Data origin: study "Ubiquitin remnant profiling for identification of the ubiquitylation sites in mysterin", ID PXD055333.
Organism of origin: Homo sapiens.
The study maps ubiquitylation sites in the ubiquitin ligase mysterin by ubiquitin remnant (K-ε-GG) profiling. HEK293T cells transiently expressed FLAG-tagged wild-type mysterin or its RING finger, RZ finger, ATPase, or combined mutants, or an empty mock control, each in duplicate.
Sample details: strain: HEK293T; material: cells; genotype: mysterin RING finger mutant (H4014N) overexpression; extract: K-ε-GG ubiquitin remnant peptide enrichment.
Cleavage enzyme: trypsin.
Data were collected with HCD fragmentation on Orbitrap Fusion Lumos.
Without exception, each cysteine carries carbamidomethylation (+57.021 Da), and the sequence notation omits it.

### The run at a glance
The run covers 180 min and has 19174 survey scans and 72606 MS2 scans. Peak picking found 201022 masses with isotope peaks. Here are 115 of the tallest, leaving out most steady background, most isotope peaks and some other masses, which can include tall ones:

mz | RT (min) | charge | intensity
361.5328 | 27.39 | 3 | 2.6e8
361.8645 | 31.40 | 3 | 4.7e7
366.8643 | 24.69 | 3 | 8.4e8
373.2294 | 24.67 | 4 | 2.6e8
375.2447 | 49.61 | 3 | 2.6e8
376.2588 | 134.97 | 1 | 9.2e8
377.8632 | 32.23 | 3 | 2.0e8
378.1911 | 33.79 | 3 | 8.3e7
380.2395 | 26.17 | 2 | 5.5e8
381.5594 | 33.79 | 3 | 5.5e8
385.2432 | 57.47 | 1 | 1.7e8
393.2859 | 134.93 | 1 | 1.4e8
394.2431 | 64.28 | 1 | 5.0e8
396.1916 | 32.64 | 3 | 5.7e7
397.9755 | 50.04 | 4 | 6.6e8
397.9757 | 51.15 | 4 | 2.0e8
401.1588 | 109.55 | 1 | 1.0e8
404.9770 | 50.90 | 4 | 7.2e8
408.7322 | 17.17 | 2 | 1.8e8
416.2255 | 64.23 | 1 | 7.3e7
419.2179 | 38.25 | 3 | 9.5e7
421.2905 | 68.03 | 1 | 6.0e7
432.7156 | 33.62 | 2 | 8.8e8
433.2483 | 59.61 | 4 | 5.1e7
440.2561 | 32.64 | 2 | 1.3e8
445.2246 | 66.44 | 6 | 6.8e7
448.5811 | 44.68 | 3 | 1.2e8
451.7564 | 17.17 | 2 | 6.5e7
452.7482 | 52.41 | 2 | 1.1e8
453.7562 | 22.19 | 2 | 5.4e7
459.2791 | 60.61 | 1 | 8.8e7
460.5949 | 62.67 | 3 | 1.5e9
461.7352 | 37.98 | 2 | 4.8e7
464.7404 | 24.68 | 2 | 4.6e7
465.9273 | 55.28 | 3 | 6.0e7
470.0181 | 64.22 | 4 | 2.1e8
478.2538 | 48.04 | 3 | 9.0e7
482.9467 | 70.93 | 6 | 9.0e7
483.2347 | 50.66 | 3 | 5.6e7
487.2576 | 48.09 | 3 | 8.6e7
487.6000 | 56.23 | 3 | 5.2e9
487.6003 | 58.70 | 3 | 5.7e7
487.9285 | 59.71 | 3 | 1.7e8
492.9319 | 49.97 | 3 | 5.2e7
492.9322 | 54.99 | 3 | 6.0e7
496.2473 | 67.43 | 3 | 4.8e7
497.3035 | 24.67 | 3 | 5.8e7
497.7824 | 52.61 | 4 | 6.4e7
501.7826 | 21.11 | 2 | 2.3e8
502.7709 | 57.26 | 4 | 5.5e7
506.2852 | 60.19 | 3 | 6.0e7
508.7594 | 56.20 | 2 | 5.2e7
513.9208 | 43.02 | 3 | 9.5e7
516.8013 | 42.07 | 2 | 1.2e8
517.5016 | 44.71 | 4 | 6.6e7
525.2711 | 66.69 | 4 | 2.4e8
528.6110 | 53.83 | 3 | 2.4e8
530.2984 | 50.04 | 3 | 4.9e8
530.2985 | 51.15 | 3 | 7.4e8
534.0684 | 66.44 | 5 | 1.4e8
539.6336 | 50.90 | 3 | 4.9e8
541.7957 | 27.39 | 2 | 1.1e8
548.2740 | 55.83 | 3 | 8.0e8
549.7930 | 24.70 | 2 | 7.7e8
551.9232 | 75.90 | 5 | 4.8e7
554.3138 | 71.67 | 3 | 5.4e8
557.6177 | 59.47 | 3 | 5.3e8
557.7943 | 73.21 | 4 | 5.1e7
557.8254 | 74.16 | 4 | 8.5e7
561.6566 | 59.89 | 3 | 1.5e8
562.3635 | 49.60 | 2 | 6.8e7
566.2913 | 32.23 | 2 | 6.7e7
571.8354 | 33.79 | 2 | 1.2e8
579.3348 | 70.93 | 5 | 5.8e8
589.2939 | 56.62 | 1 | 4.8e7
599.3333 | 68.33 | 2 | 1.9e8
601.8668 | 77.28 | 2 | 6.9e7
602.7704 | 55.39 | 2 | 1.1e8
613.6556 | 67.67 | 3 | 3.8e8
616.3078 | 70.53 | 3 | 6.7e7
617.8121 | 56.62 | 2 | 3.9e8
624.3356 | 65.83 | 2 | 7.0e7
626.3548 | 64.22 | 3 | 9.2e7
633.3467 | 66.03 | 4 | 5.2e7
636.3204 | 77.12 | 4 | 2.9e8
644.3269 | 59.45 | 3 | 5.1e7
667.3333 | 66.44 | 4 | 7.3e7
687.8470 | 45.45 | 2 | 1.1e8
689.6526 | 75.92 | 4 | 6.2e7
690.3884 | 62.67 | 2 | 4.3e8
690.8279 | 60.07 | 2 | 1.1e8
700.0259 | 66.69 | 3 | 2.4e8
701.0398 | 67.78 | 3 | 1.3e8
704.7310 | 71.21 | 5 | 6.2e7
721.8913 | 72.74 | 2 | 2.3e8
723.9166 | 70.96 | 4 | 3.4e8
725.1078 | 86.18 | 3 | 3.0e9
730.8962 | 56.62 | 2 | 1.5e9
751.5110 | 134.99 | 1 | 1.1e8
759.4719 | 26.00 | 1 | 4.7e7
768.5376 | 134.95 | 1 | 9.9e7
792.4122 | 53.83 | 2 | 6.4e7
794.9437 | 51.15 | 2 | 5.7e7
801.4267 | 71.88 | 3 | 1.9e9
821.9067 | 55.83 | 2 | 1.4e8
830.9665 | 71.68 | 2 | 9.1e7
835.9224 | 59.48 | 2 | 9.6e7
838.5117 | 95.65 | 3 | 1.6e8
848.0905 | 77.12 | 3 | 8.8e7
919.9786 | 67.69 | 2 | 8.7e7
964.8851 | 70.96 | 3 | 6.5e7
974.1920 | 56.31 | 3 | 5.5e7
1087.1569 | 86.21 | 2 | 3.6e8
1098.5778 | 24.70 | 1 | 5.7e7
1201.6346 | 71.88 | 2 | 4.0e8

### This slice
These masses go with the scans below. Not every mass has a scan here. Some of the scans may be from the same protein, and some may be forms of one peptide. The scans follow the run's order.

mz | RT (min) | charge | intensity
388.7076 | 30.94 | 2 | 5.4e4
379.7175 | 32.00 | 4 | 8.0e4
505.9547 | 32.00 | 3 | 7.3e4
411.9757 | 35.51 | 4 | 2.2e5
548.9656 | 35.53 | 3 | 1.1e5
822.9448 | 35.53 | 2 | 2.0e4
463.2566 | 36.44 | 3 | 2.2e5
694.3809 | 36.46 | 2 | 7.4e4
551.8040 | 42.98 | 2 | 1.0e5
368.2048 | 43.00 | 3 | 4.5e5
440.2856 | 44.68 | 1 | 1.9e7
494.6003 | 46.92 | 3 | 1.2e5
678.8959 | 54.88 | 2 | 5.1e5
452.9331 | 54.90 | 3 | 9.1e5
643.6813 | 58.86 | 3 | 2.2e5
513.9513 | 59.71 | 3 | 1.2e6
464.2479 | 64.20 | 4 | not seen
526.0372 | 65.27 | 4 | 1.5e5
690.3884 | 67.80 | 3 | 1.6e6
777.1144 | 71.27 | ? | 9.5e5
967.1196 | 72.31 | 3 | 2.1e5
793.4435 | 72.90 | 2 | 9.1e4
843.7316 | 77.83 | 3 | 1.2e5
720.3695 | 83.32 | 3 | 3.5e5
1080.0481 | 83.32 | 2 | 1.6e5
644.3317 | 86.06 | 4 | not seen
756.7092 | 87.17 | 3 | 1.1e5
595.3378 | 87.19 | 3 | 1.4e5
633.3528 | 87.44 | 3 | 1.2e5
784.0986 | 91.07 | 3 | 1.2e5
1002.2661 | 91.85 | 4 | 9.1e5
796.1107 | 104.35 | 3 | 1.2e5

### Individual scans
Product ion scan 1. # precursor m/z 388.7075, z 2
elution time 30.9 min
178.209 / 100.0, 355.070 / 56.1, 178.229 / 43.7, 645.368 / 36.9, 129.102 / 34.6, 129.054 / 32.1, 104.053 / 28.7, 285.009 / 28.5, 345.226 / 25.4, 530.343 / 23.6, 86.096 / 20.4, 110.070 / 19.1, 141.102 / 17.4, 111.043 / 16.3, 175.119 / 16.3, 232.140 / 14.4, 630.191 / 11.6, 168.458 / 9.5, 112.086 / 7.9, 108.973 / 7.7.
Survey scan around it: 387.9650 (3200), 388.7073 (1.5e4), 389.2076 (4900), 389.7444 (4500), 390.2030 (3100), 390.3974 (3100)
Possible identities: unassigned

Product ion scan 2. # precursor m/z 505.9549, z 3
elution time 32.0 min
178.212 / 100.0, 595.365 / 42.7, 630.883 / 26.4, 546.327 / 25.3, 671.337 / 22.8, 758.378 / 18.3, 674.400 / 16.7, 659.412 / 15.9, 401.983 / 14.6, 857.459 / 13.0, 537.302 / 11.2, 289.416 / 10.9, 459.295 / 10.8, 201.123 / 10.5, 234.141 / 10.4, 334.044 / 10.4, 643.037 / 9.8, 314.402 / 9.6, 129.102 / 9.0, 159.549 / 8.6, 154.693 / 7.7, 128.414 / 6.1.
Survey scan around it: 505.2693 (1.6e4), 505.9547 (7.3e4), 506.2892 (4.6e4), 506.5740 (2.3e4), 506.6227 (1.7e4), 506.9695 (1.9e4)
Possible identities:
- VTK(gg)AGGSAALSPSKK: very likely
Fragment annotation:
mz,ion
546.327,y5
659.412,y6
857.459,b9
537.302,y12 2+
459.295,y4
201.123,b2
129.102,y1-H2O

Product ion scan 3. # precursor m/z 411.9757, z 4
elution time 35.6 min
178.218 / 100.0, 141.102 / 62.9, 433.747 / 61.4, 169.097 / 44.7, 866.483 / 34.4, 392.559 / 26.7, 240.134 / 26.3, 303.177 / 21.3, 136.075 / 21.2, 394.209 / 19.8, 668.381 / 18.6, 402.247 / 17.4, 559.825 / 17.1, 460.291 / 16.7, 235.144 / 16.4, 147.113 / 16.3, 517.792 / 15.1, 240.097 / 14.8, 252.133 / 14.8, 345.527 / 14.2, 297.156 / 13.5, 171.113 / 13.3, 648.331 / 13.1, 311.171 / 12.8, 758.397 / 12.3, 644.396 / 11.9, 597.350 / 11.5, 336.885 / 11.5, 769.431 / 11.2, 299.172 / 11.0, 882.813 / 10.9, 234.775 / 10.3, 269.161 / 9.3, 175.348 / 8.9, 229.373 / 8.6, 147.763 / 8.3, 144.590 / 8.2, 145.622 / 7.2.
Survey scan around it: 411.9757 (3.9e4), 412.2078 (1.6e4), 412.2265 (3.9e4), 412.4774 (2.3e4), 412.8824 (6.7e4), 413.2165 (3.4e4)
Possible identities:
- GAPAAATAPAPTAHK(gg)AK: near certain
Fragment annotation:
mz,ion
433.747,y7 2+
866.483,y7
240.134,internal APA
668.381,y5
460.291,y3
147.113,y1
517.792,y9 2+
345.527,y9 3+
297.156,b4
311.171,internal APAA
597.350,y4
769.431,y6
299.172,y4 2+
269.161,a4

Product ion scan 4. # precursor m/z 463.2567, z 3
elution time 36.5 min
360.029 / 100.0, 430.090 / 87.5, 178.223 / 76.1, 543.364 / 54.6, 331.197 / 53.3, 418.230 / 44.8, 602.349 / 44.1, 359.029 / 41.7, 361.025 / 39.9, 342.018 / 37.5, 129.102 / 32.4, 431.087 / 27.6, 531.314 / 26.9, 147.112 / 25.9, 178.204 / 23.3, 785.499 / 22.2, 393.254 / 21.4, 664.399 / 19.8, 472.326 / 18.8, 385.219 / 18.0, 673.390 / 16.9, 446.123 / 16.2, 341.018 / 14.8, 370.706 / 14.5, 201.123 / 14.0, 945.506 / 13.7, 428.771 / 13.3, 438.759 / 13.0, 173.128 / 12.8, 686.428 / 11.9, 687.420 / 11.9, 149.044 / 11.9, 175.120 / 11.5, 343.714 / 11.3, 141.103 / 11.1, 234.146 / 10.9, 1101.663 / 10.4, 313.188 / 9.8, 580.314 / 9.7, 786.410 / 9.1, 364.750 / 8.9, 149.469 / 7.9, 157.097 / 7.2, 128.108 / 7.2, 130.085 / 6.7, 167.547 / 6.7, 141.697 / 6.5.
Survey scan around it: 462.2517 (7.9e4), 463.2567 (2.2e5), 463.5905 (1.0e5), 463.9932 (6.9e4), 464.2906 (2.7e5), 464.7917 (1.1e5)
Against scan 2, this peptide measures about 128.09 Da lighter. Shared peaks include that scan's b2. Moved by the same mass: scan 2's y4 to 331.197 (y3 here), y5 to 418.230 (y4 here), y6 to 531.314 (y5 here).
Possible identities:
- VTK(gg)AGGSAALSPSK: near certain
Fragment annotation:
mz,ion
331.197,y3
418.230,y4
602.349,y6
129.102,y1-H2O
531.314,y5
147.112,y1
673.390,y7
201.123,b2
945.506,y11
173.128,a2
234.146,y2
313.188,y3-H2O
786.410,b8
157.097,y3-H2O 2+
130.085,y1-NH3

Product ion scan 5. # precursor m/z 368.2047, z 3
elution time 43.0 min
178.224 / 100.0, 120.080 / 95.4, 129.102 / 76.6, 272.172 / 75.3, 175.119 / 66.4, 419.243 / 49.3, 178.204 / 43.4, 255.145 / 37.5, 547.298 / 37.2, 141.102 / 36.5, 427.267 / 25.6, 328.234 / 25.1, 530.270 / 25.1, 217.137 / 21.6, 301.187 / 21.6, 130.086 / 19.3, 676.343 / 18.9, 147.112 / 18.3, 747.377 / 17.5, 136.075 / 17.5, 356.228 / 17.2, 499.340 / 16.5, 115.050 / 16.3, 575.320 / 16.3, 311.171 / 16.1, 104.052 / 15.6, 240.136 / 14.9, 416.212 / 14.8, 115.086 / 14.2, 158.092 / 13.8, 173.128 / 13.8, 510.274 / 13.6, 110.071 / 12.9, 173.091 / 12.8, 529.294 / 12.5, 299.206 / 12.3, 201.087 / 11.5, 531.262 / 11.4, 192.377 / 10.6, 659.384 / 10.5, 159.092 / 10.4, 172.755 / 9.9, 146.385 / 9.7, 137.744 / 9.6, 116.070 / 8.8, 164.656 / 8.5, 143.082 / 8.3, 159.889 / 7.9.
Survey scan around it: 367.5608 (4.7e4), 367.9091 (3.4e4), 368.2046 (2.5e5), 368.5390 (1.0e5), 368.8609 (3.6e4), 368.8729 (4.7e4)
Possible identities:
- K(gg)LAEQFPR: near certain
Fragment annotation:
mz,ion
120.080,Imm-F
272.172,y2
175.119,y1
419.243,y3
255.145,y2-NH3
547.298,y4
427.267,b3
328.234,a2
530.270,y4-NH3
676.343,y5
747.377,y6
356.228,b2
158.092,y1-NH3
173.091,internal AE-CO
201.087,internal AE

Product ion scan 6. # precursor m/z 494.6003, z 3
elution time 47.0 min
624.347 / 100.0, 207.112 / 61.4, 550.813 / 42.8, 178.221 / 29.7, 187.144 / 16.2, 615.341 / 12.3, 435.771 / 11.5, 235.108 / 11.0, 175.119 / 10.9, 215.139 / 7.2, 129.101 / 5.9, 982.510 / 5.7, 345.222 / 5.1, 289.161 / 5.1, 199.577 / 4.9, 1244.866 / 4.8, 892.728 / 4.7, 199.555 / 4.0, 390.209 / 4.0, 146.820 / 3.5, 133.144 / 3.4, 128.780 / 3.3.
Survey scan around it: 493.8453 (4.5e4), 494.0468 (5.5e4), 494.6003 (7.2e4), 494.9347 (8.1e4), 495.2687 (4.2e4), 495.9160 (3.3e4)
Possible identities:
- SFFTEK(gg)RPISR: very likely
Fragment annotation:
mz,ion
624.347,y9 2+
207.112,a2
550.813,y8 2+
615.341,y9-H2O 2+
435.771,y6 2+
235.108,b2
175.119,y1

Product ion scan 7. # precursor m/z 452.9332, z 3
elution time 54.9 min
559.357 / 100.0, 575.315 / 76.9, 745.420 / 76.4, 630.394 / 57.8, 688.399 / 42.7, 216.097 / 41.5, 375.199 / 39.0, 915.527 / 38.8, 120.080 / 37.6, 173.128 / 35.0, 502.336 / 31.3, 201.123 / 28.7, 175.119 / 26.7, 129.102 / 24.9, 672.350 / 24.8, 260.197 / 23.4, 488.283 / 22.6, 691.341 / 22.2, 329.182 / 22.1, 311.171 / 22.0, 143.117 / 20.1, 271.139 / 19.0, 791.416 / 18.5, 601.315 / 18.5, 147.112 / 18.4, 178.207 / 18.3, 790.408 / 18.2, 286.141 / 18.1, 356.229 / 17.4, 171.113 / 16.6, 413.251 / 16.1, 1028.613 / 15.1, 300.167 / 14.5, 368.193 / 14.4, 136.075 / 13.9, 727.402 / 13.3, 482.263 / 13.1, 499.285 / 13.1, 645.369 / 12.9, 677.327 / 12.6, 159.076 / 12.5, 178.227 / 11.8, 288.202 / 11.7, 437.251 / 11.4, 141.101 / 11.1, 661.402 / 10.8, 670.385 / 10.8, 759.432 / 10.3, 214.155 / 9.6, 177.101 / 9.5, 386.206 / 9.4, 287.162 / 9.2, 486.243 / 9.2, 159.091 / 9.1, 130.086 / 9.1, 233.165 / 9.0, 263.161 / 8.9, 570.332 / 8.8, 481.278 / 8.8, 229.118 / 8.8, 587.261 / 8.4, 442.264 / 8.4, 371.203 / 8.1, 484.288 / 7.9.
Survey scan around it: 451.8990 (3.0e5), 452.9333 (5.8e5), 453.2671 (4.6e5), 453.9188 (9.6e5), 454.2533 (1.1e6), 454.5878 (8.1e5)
Possible identities:
- LSQLGLDAGK(gg)IK: near certain
Fragment annotation:
mz,ion
559.357,y4
745.420,y6
630.394,y5
216.097,internal SQ
915.527,y8
173.128,a2
502.336,y3
201.123,b2
129.102,y1-H2O
260.197,y2
329.182,b3
311.171,b3-H2O
143.117,internal LG-CO
147.112,y1
286.141,internal GLD
356.229,internal K(gg)I
171.113,internal LG
413.251,internal GK(gg)I
1028.613,y9
300.167,internal GK(gg)
727.402,b7
482.263,b5-NH3
499.285,b5
386.206,internal SQLG
130.086,y1-NH3
570.332,y10-NH3 2+
481.278,b5-H2O
229.118,internal LD
442.264,b4
371.203,internal AGK(gg)
484.288,internal AGK(gg)I

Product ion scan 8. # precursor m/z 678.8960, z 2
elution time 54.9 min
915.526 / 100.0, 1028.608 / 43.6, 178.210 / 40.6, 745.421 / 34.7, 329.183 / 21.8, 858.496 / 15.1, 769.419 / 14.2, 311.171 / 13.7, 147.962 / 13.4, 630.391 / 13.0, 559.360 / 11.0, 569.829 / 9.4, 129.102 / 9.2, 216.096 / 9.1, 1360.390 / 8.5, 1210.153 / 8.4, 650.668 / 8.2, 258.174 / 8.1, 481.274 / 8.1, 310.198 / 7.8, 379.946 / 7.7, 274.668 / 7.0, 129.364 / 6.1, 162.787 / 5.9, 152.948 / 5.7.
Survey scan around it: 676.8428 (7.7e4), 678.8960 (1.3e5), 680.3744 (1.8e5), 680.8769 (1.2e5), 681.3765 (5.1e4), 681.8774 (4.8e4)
The same neutral mass as scan 7, in a different charge state and at about the same time. The peaks in common include scan 7's b3, y4, y5, y6, y8 and y9.
Possible identities:
- LSQLGLDAGK(gg)IK: very likely
Fragment annotation:
mz,ion
915.526,y8
1028.608,y9
745.421,y6
329.183,b3
858.496,y7
311.171,b3-H2O
630.391,y5
559.360,y4
569.829,y10-H2O 2+
129.102,y1-H2O
481.274,b5-H2O

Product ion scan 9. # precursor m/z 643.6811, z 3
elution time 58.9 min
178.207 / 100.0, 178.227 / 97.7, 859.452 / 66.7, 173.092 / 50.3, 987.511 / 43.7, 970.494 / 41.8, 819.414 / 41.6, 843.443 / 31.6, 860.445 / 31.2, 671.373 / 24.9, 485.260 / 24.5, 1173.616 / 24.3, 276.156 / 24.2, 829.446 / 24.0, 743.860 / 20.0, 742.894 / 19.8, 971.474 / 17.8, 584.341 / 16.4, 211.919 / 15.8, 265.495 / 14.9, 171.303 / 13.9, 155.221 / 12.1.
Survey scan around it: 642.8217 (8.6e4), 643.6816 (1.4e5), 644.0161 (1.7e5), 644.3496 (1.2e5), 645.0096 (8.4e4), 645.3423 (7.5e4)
Possible identities:
- TAVK(gg)ELSVQNQDLIEK: very likely
Fragment annotation:
mz,ion
859.452,y7
173.092,b2
987.511,y8
970.494,y8-NH3
843.443,b7
485.260,y8-H2O 2+
1173.616,y10
276.156,y2
829.446,y13 2+
584.341,internal VK(gg)EL

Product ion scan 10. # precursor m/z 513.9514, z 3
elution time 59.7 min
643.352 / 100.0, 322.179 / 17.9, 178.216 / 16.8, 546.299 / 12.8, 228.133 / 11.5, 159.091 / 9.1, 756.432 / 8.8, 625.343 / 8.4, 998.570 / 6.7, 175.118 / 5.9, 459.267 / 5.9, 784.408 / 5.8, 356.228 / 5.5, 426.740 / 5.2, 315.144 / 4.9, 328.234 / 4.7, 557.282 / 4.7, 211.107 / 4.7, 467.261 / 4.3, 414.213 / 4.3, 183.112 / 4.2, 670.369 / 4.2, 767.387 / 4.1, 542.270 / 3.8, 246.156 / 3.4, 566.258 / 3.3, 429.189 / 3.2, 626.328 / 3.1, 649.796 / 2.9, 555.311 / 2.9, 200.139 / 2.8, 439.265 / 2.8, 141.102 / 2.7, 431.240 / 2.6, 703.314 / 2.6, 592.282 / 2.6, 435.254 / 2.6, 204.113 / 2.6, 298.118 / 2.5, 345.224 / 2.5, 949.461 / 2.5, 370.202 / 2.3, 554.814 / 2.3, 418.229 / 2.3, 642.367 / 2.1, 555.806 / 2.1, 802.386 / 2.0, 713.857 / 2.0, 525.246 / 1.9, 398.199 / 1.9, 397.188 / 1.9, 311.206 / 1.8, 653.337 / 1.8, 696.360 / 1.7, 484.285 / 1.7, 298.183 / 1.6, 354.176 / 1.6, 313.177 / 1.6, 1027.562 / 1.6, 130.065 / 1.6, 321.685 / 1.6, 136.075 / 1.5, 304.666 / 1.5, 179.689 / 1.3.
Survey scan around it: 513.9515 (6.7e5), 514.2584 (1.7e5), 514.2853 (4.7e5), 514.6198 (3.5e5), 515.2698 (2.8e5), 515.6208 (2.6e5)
Possible identities:
- LNWQK(gg)LPSNVAR: near certain
Fragment annotation:
mz,ion
643.352,y6
322.179,y6 2+
546.299,y5
228.133,b2
159.091,Imm-W
756.432,y7
625.343,y6-H2O
998.570,y8
175.118,y1
459.267,y4
784.408,b5
356.228,internal K(gg)L
315.144,internal WQ
328.234,internal K(gg)L-CO
557.282,internal WQK(gg)
211.107,b2-NH3
414.213,b3
670.369,internal WQK(gg)L
767.387,b5-NH3
542.270,b4
246.156,y2
429.189,internal NWQ
626.328,y6-NH3
555.311,y9-NH3 2+
200.139,a2
345.224,y3
554.814,y9-H2O 2+
525.246,b4-NH3
397.188,b3-NH3
484.285,internal QK(gg)L
313.177,y6-H2O 2+

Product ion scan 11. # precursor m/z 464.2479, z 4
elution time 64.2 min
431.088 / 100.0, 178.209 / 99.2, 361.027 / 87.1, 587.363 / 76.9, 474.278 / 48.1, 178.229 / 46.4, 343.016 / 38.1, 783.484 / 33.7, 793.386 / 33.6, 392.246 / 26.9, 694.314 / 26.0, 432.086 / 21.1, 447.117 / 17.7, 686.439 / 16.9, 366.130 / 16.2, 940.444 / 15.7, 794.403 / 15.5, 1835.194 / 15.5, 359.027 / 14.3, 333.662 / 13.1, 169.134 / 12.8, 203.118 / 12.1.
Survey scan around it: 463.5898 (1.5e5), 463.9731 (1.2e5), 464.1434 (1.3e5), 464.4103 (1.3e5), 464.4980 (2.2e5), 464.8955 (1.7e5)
Possible identities:
- AEEHNIVFMPVIGK(gg)R: near certain
Fragment annotation:
mz,ion
587.363,y4
474.278,y3
783.484,y6
793.386,b7
392.246,y6 2+
694.314,b6
686.439,y5
940.444,b8

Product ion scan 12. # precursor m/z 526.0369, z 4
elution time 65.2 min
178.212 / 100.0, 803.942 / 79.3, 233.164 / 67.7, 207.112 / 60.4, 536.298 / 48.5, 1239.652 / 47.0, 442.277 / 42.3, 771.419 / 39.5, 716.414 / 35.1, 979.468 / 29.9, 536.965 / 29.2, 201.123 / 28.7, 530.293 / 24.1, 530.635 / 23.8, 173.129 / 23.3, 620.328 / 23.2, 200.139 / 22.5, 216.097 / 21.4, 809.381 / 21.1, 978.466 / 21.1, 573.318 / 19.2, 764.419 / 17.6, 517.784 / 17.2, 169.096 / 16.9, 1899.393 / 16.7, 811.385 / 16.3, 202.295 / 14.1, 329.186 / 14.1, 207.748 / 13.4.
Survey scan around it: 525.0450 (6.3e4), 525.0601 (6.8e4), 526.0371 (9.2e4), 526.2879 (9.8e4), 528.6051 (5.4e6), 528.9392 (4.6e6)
Possible identities:
- LFSFPAAKPK(gg)EPTMVAPR: very likely
Fragment annotation:
mz,ion
803.942,y14 2+
233.164,a2
536.298,y14 3+
1239.652,y10
442.277,y4
771.419,y7
620.328,y10 2+
573.318,y5

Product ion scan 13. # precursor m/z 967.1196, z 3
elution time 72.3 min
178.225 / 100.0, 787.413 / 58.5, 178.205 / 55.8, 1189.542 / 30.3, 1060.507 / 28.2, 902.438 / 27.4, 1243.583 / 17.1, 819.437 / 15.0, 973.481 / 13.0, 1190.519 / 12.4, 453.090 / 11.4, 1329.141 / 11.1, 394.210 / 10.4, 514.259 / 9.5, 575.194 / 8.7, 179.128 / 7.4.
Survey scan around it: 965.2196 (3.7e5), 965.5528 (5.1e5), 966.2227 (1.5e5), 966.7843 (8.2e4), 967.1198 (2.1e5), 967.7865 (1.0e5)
Possible identities:
- EK(gg)LGPQDSDPTEANLESADPELCIR isolated at M+1: toss-up
Fragment annotation:
mz,ion
787.413,y6
1189.542,y10
1060.507,y9
902.438,y7
973.481,y8
394.210,y6 2+

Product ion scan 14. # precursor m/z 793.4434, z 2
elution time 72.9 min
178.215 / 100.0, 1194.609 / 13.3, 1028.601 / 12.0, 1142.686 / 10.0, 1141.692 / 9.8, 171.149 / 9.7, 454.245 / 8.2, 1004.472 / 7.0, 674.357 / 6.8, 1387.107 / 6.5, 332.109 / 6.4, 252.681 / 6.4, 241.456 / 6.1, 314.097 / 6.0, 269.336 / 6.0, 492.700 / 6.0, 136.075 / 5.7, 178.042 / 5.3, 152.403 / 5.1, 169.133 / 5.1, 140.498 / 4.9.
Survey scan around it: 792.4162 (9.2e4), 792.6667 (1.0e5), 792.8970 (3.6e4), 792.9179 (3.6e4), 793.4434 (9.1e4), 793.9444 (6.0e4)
Possible identities:
- EDSILDQK(gg)VALLK: likely
- EDSILDQKVALLK(gg): long shot
Fragment annotation (top candidate):
mz,ion
1028.601,y8
1142.686,y9 isotope
1141.692,y9
332.109,b3
314.097,b3-H2O

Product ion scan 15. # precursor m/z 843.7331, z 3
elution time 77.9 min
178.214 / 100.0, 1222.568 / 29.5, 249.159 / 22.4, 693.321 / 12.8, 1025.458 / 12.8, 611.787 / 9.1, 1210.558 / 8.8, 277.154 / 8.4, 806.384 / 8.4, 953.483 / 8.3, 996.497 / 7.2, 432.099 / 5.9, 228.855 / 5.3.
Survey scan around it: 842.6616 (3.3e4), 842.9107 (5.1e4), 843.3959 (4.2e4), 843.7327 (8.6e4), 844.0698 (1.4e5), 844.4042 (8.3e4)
Possible identities:
- YIETLAK(gg)QMDPGDFINSSETR: very likely
Fragment annotation:
mz,ion
1222.568,y11
249.159,a2
693.321,y6
611.787,y11 2+
277.154,b2
806.384,y7
953.483,y8

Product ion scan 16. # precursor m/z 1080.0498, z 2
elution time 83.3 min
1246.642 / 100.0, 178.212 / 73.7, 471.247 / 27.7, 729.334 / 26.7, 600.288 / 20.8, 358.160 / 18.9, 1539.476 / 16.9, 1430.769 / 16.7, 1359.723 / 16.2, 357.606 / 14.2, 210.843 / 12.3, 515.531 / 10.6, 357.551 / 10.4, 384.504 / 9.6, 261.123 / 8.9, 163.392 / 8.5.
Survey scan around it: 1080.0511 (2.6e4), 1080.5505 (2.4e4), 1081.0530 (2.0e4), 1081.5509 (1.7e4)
Possible identities:
- (ac)-SVELEEALPVTTAEGMAK(gg)K: very likely
Fragment annotation:
mz,ion
1246.642,y11
471.247,b4
729.334,b6
600.288,b5
358.160,b3
1430.769,y13
1359.723,y12

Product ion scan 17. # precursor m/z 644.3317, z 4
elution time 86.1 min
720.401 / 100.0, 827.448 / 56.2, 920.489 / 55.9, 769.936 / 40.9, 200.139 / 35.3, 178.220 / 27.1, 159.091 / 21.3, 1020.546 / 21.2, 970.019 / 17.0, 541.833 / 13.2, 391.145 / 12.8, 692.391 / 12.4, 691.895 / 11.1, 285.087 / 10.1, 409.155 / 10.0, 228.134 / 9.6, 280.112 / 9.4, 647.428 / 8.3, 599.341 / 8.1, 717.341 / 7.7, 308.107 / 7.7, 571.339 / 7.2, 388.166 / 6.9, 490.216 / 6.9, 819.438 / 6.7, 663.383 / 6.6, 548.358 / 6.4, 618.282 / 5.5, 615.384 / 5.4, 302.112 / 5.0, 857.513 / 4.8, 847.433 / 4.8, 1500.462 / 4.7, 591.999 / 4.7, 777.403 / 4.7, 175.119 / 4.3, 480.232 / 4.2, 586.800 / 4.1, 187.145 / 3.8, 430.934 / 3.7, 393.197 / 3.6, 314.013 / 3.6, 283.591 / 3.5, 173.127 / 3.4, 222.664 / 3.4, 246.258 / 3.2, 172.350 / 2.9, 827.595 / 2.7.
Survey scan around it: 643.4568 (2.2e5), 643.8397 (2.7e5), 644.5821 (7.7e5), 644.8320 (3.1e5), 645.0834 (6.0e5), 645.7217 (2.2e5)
Possible identities:
- NICFTVWDVGGQDK(gg)IRPLWR: near certain
Fragment annotation:
mz,ion
720.401,y11 2+
827.448,y13 2+
920.489,y14 2+
769.936,y12 2+
200.139,a2
159.091,Imm-W
1020.546,y16 2+
970.019,y15 2+
541.833,y7 2+
391.145,internal CFT-H2O
692.391,y10 2+ isotope
691.895,y10 2+
409.155,internal CFT
228.134,b2
280.112,internal CF-CO
599.341,y8 2+
717.341,b6-H2O
308.107,internal CF
571.339,y4
388.166,b3
663.383,y9 2+
618.282,b5-H2O
302.112,internal WD
175.119,y1

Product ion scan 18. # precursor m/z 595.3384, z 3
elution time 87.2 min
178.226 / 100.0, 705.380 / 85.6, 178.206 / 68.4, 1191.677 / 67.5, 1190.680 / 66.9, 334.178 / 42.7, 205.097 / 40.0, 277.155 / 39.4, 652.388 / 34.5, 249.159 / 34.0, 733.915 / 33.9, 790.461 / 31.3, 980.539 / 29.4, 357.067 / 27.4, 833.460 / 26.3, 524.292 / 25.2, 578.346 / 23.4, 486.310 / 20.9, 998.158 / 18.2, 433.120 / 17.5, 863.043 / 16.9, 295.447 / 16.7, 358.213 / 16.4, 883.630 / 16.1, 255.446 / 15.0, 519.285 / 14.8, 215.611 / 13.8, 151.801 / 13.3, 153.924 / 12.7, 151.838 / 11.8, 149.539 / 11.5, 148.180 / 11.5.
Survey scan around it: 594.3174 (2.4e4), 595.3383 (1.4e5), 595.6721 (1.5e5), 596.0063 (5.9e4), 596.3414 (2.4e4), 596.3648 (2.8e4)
Possible identities:
- FGLYLPLFKPSVSTSK: very likely
Fragment annotation:
mz,ion
705.380,y7
1191.677,y11 isotope
1190.680,y11
334.178,internal GLY
205.097,b2
652.388,y12 2+
733.915,y13 2+
790.461,y14 2+
980.539,y9
833.460,y8
486.310,internal PLFK
358.213,internal PLF

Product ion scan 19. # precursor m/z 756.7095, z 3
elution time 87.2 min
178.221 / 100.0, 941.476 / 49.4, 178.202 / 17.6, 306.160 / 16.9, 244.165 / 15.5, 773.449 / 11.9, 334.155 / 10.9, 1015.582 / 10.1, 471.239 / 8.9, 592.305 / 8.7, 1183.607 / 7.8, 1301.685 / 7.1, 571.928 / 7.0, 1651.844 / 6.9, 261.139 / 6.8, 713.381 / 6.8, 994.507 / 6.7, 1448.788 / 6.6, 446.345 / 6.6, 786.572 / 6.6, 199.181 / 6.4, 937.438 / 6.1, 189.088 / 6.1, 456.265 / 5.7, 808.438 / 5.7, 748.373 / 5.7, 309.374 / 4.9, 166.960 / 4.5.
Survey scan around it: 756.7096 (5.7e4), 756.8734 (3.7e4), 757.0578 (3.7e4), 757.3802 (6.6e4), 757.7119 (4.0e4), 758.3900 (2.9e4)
Possible identities:
- WFYIDFGGVK(gg)PMGSEPVPK: very likely
Fragment annotation:
mz,ion
941.476,y9
306.160,a2
244.165,y2
334.155,b2
471.239,y9 2+
592.305,y10 2+
1183.607,y10
713.381,y7

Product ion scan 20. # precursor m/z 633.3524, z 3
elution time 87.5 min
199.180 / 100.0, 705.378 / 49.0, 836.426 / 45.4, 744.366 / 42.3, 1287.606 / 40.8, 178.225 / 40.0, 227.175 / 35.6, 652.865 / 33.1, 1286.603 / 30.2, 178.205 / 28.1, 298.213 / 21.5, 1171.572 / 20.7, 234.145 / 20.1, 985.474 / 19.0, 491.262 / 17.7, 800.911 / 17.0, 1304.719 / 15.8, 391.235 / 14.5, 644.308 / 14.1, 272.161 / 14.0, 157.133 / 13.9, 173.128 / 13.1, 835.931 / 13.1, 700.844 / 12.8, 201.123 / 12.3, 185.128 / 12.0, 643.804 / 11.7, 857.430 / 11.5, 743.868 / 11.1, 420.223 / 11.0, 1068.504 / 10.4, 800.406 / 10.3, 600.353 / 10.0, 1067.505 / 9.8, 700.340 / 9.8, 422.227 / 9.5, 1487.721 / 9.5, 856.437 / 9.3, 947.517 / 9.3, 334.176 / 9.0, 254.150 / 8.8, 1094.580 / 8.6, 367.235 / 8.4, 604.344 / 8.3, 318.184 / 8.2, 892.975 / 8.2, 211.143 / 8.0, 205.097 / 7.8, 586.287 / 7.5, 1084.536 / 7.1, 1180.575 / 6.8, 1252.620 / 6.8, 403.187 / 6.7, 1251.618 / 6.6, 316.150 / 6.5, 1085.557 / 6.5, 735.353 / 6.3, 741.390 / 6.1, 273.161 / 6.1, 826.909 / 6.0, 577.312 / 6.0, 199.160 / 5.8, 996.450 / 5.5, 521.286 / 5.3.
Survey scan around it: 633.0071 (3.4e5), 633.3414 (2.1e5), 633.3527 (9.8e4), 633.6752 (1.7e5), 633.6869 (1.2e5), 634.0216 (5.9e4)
Relative to scan 18, the neutral mass is about 114.04 Da heavier. Shared peaks include that scan's b2 and y7. Shifted by that mass: scan 18's y8 to 947.517, y9 to 1094.580, y11 to 1304.719.
Possible identities:
- FGLYLPLFK(gg)PSVSTSK: near certain
Fragment annotation:
mz,ion
705.378,y7
652.865,y11 2+
234.145,y2
1304.719,y11
422.227,y4
947.517,y8
1094.580,y9
604.344,y10 2+
318.184,b3
205.097,b2
521.286,y5
Further peaks fit a co-eluting peptide: LIALSIDSVEDHLAWSK (3+, m/z 633.01): b2 227.175, b3 298.213, y3 420.223, y4 491.262, y7 856.437, y8 985.474, y9 1084.536, y10 1171.572, y11 1286.603

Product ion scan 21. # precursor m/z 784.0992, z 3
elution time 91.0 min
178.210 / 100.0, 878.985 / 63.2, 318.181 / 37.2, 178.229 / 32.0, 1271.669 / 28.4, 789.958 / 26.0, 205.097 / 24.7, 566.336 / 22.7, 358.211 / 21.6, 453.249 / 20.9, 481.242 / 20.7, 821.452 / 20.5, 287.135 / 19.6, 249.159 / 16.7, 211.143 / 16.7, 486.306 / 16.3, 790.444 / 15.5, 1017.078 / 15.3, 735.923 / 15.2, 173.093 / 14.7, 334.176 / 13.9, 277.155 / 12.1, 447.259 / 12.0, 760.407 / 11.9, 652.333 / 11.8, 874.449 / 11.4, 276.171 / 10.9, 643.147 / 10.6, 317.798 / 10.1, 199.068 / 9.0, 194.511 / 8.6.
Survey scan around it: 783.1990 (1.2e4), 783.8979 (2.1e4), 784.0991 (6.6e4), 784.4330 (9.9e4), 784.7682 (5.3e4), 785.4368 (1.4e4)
Against scan 20, this peptide measures about 452.24 Da heavier. Shared peaks include that scan's b2 and b3. Moved by the same mass, divided by the ion's charge: scan 20's y11 2+ to 878.985 (y17 2+ here).
Possible identities:
- FGLYLPLFKPSVSTSK(gg)AIGGGP: likely
- FGLYLPLFK(gg)PSVSTSKAIGGGP: long shot
Fragment annotation (top candidate):
mz,ion
878.985,y17 2+
318.181,b3
1271.669,y13
205.097,b2
358.211,internal PLF
453.249,a4
481.242,b4
821.452,y16-H2O 2+
287.135,y4
486.306,internal PLFK
173.093,y2
334.176,internal GLY
447.259,internal GLYL

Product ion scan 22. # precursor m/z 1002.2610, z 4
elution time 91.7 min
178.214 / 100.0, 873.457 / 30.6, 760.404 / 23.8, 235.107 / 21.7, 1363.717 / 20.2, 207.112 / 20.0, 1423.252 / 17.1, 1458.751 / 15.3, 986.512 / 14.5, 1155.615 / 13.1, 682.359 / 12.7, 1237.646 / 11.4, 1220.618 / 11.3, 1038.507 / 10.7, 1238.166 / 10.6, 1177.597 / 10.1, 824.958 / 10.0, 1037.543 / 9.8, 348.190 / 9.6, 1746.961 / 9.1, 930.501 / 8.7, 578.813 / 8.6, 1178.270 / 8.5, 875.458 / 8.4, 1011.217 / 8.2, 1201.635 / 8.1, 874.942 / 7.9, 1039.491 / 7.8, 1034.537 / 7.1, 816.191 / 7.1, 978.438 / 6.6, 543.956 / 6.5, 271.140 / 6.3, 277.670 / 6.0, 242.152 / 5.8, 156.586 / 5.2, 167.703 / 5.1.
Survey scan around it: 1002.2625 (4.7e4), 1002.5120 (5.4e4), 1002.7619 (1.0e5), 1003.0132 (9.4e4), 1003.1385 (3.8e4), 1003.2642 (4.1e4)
Possible identities:
- SFLESIDDALAEK(gg)ASLQSQLPEGVPQHQLPPQYQK: toss-up
Fragment annotation:
mz,ion
873.457,y15 2+
760.404,y6
235.107,b2
1363.717,y11
207.112,a2
682.359,y11 2+
1037.543,y18 2+
348.190,b3
1201.635,y21 2+
978.438,b9

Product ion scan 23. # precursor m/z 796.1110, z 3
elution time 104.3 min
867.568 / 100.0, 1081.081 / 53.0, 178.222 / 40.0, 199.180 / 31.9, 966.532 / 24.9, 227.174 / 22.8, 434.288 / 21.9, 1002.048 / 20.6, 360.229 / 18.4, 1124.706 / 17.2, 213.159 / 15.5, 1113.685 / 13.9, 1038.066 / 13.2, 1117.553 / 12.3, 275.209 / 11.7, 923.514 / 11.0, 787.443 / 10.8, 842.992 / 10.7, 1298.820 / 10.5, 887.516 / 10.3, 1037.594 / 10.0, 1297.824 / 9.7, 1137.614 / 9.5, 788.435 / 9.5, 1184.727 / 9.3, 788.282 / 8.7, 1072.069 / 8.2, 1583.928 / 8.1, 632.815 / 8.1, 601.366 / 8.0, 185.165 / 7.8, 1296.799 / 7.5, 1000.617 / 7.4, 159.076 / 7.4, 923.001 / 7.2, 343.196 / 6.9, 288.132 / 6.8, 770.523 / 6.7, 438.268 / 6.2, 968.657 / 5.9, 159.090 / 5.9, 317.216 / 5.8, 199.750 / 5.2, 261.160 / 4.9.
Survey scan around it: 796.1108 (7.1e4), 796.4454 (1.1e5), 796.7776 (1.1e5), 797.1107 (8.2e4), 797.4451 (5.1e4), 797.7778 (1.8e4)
Possible identities: no confident match

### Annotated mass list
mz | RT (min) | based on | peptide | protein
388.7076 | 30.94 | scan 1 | no label | -
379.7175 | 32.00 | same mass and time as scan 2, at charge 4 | VTK(gg)AGGSAALSPSKK | H1-10
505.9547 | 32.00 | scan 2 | VTK(gg)AGGSAALSPSKK | H1-10
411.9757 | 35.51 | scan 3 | GAPAAATAPAPTAHK(gg)AK | H1-10
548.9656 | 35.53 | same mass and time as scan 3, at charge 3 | GAPAAATAPAPTAHK(gg)AK | H1-10
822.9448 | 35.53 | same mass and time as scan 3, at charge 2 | GAPAAATAPAPTAHK(gg)AK | H1-10
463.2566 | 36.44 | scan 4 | VTK(gg)AGGSAALSPSK | H1-10
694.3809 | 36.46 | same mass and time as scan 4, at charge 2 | VTK(gg)AGGSAALSPSK | H1-10
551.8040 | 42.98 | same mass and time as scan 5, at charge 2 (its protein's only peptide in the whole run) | K(gg)LAEQFPR | BTF3L4 (rests on one peptide)
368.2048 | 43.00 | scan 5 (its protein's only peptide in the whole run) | K(gg)LAEQFPR | BTF3L4 (rests on one peptide)
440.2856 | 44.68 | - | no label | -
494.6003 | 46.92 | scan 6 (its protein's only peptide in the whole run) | SFFTEK(gg)RPISR | TMED3 (rests on one peptide)
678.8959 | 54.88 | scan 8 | LSQLGLDAGK(gg)IK | TAB1
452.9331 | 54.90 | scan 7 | LSQLGLDAGK(gg)IK | TAB1
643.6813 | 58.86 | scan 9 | TAVK(gg)ELSVQNQDLIEK | CEP85
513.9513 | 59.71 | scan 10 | LNWQK(gg)LPSNVAR | INF2
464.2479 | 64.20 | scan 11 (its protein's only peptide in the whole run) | AEEHNIVFMPVIGK(gg)R | TFIP11 (rests on one peptide)
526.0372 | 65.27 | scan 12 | LFSFPAAKPK(gg)EPTMVAPR | INF2
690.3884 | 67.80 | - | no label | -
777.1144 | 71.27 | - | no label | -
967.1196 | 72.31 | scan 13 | EK(gg)LGPQDSDPTEANLESADPELCIR isolated at M+1 (uncertain) | INF2, if the peptide is right
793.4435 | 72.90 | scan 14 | EDSILDQK(gg)VALLK (site uncertain) | SLC26A11
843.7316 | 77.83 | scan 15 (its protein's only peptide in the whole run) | YIETLAK(gg)QMDPGDFINSSETR | CLASP2 (rests on one peptide)
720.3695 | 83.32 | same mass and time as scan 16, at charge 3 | (ac)-SVELEEALPVTTAEGMAK(gg)K | H1-10
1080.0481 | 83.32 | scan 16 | (ac)-SVELEEALPVTTAEGMAK(gg)K | H1-10
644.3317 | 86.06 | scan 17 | NICFTVWDVGGQDK(gg)IRPLWR | ARF5
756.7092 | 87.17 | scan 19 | WFYIDFGGVK(gg)PMGSEPVPK | SLC25A13
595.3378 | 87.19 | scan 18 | FGLYLPLFKPSVSTSK | SLC25A13
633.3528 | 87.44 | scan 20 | FGLYLPLFK(gg)PSVSTSK | SLC25A13
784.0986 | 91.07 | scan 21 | FGLYLPLFKPSVSTSK(gg)AIGGGP (site uncertain) | SLC25A13
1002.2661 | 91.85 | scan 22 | SFLESIDDALAEK(gg)ASLQSQLPEGVPQHQLPPQYQK (uncertain) | TAB1, if the peptide is right
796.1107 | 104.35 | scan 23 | no label | -

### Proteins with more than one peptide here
- Scans 2, 3, 4 and 16: 4 peptides of Histone H1.10 (H1-10, Q92522). These scans cover residues 2-35 and 129-145 of its 213 residues.
- Scans 10 and 12: 2 peptides of Inverted formin-2 (INF2, Q27J81). These scans cover residues 567-578 and 605-622 of its 1249 residues. Scan 13 may belong here too.
- Scans 18, 19, 20 and 21: 3 peptides of Electrogenic aspartate/glutamate antiporter SLC25A13, mitochondrial (SLC25A13, Q9UJS0). These scans cover residues 606-624 and 654-675 of its 675 residues.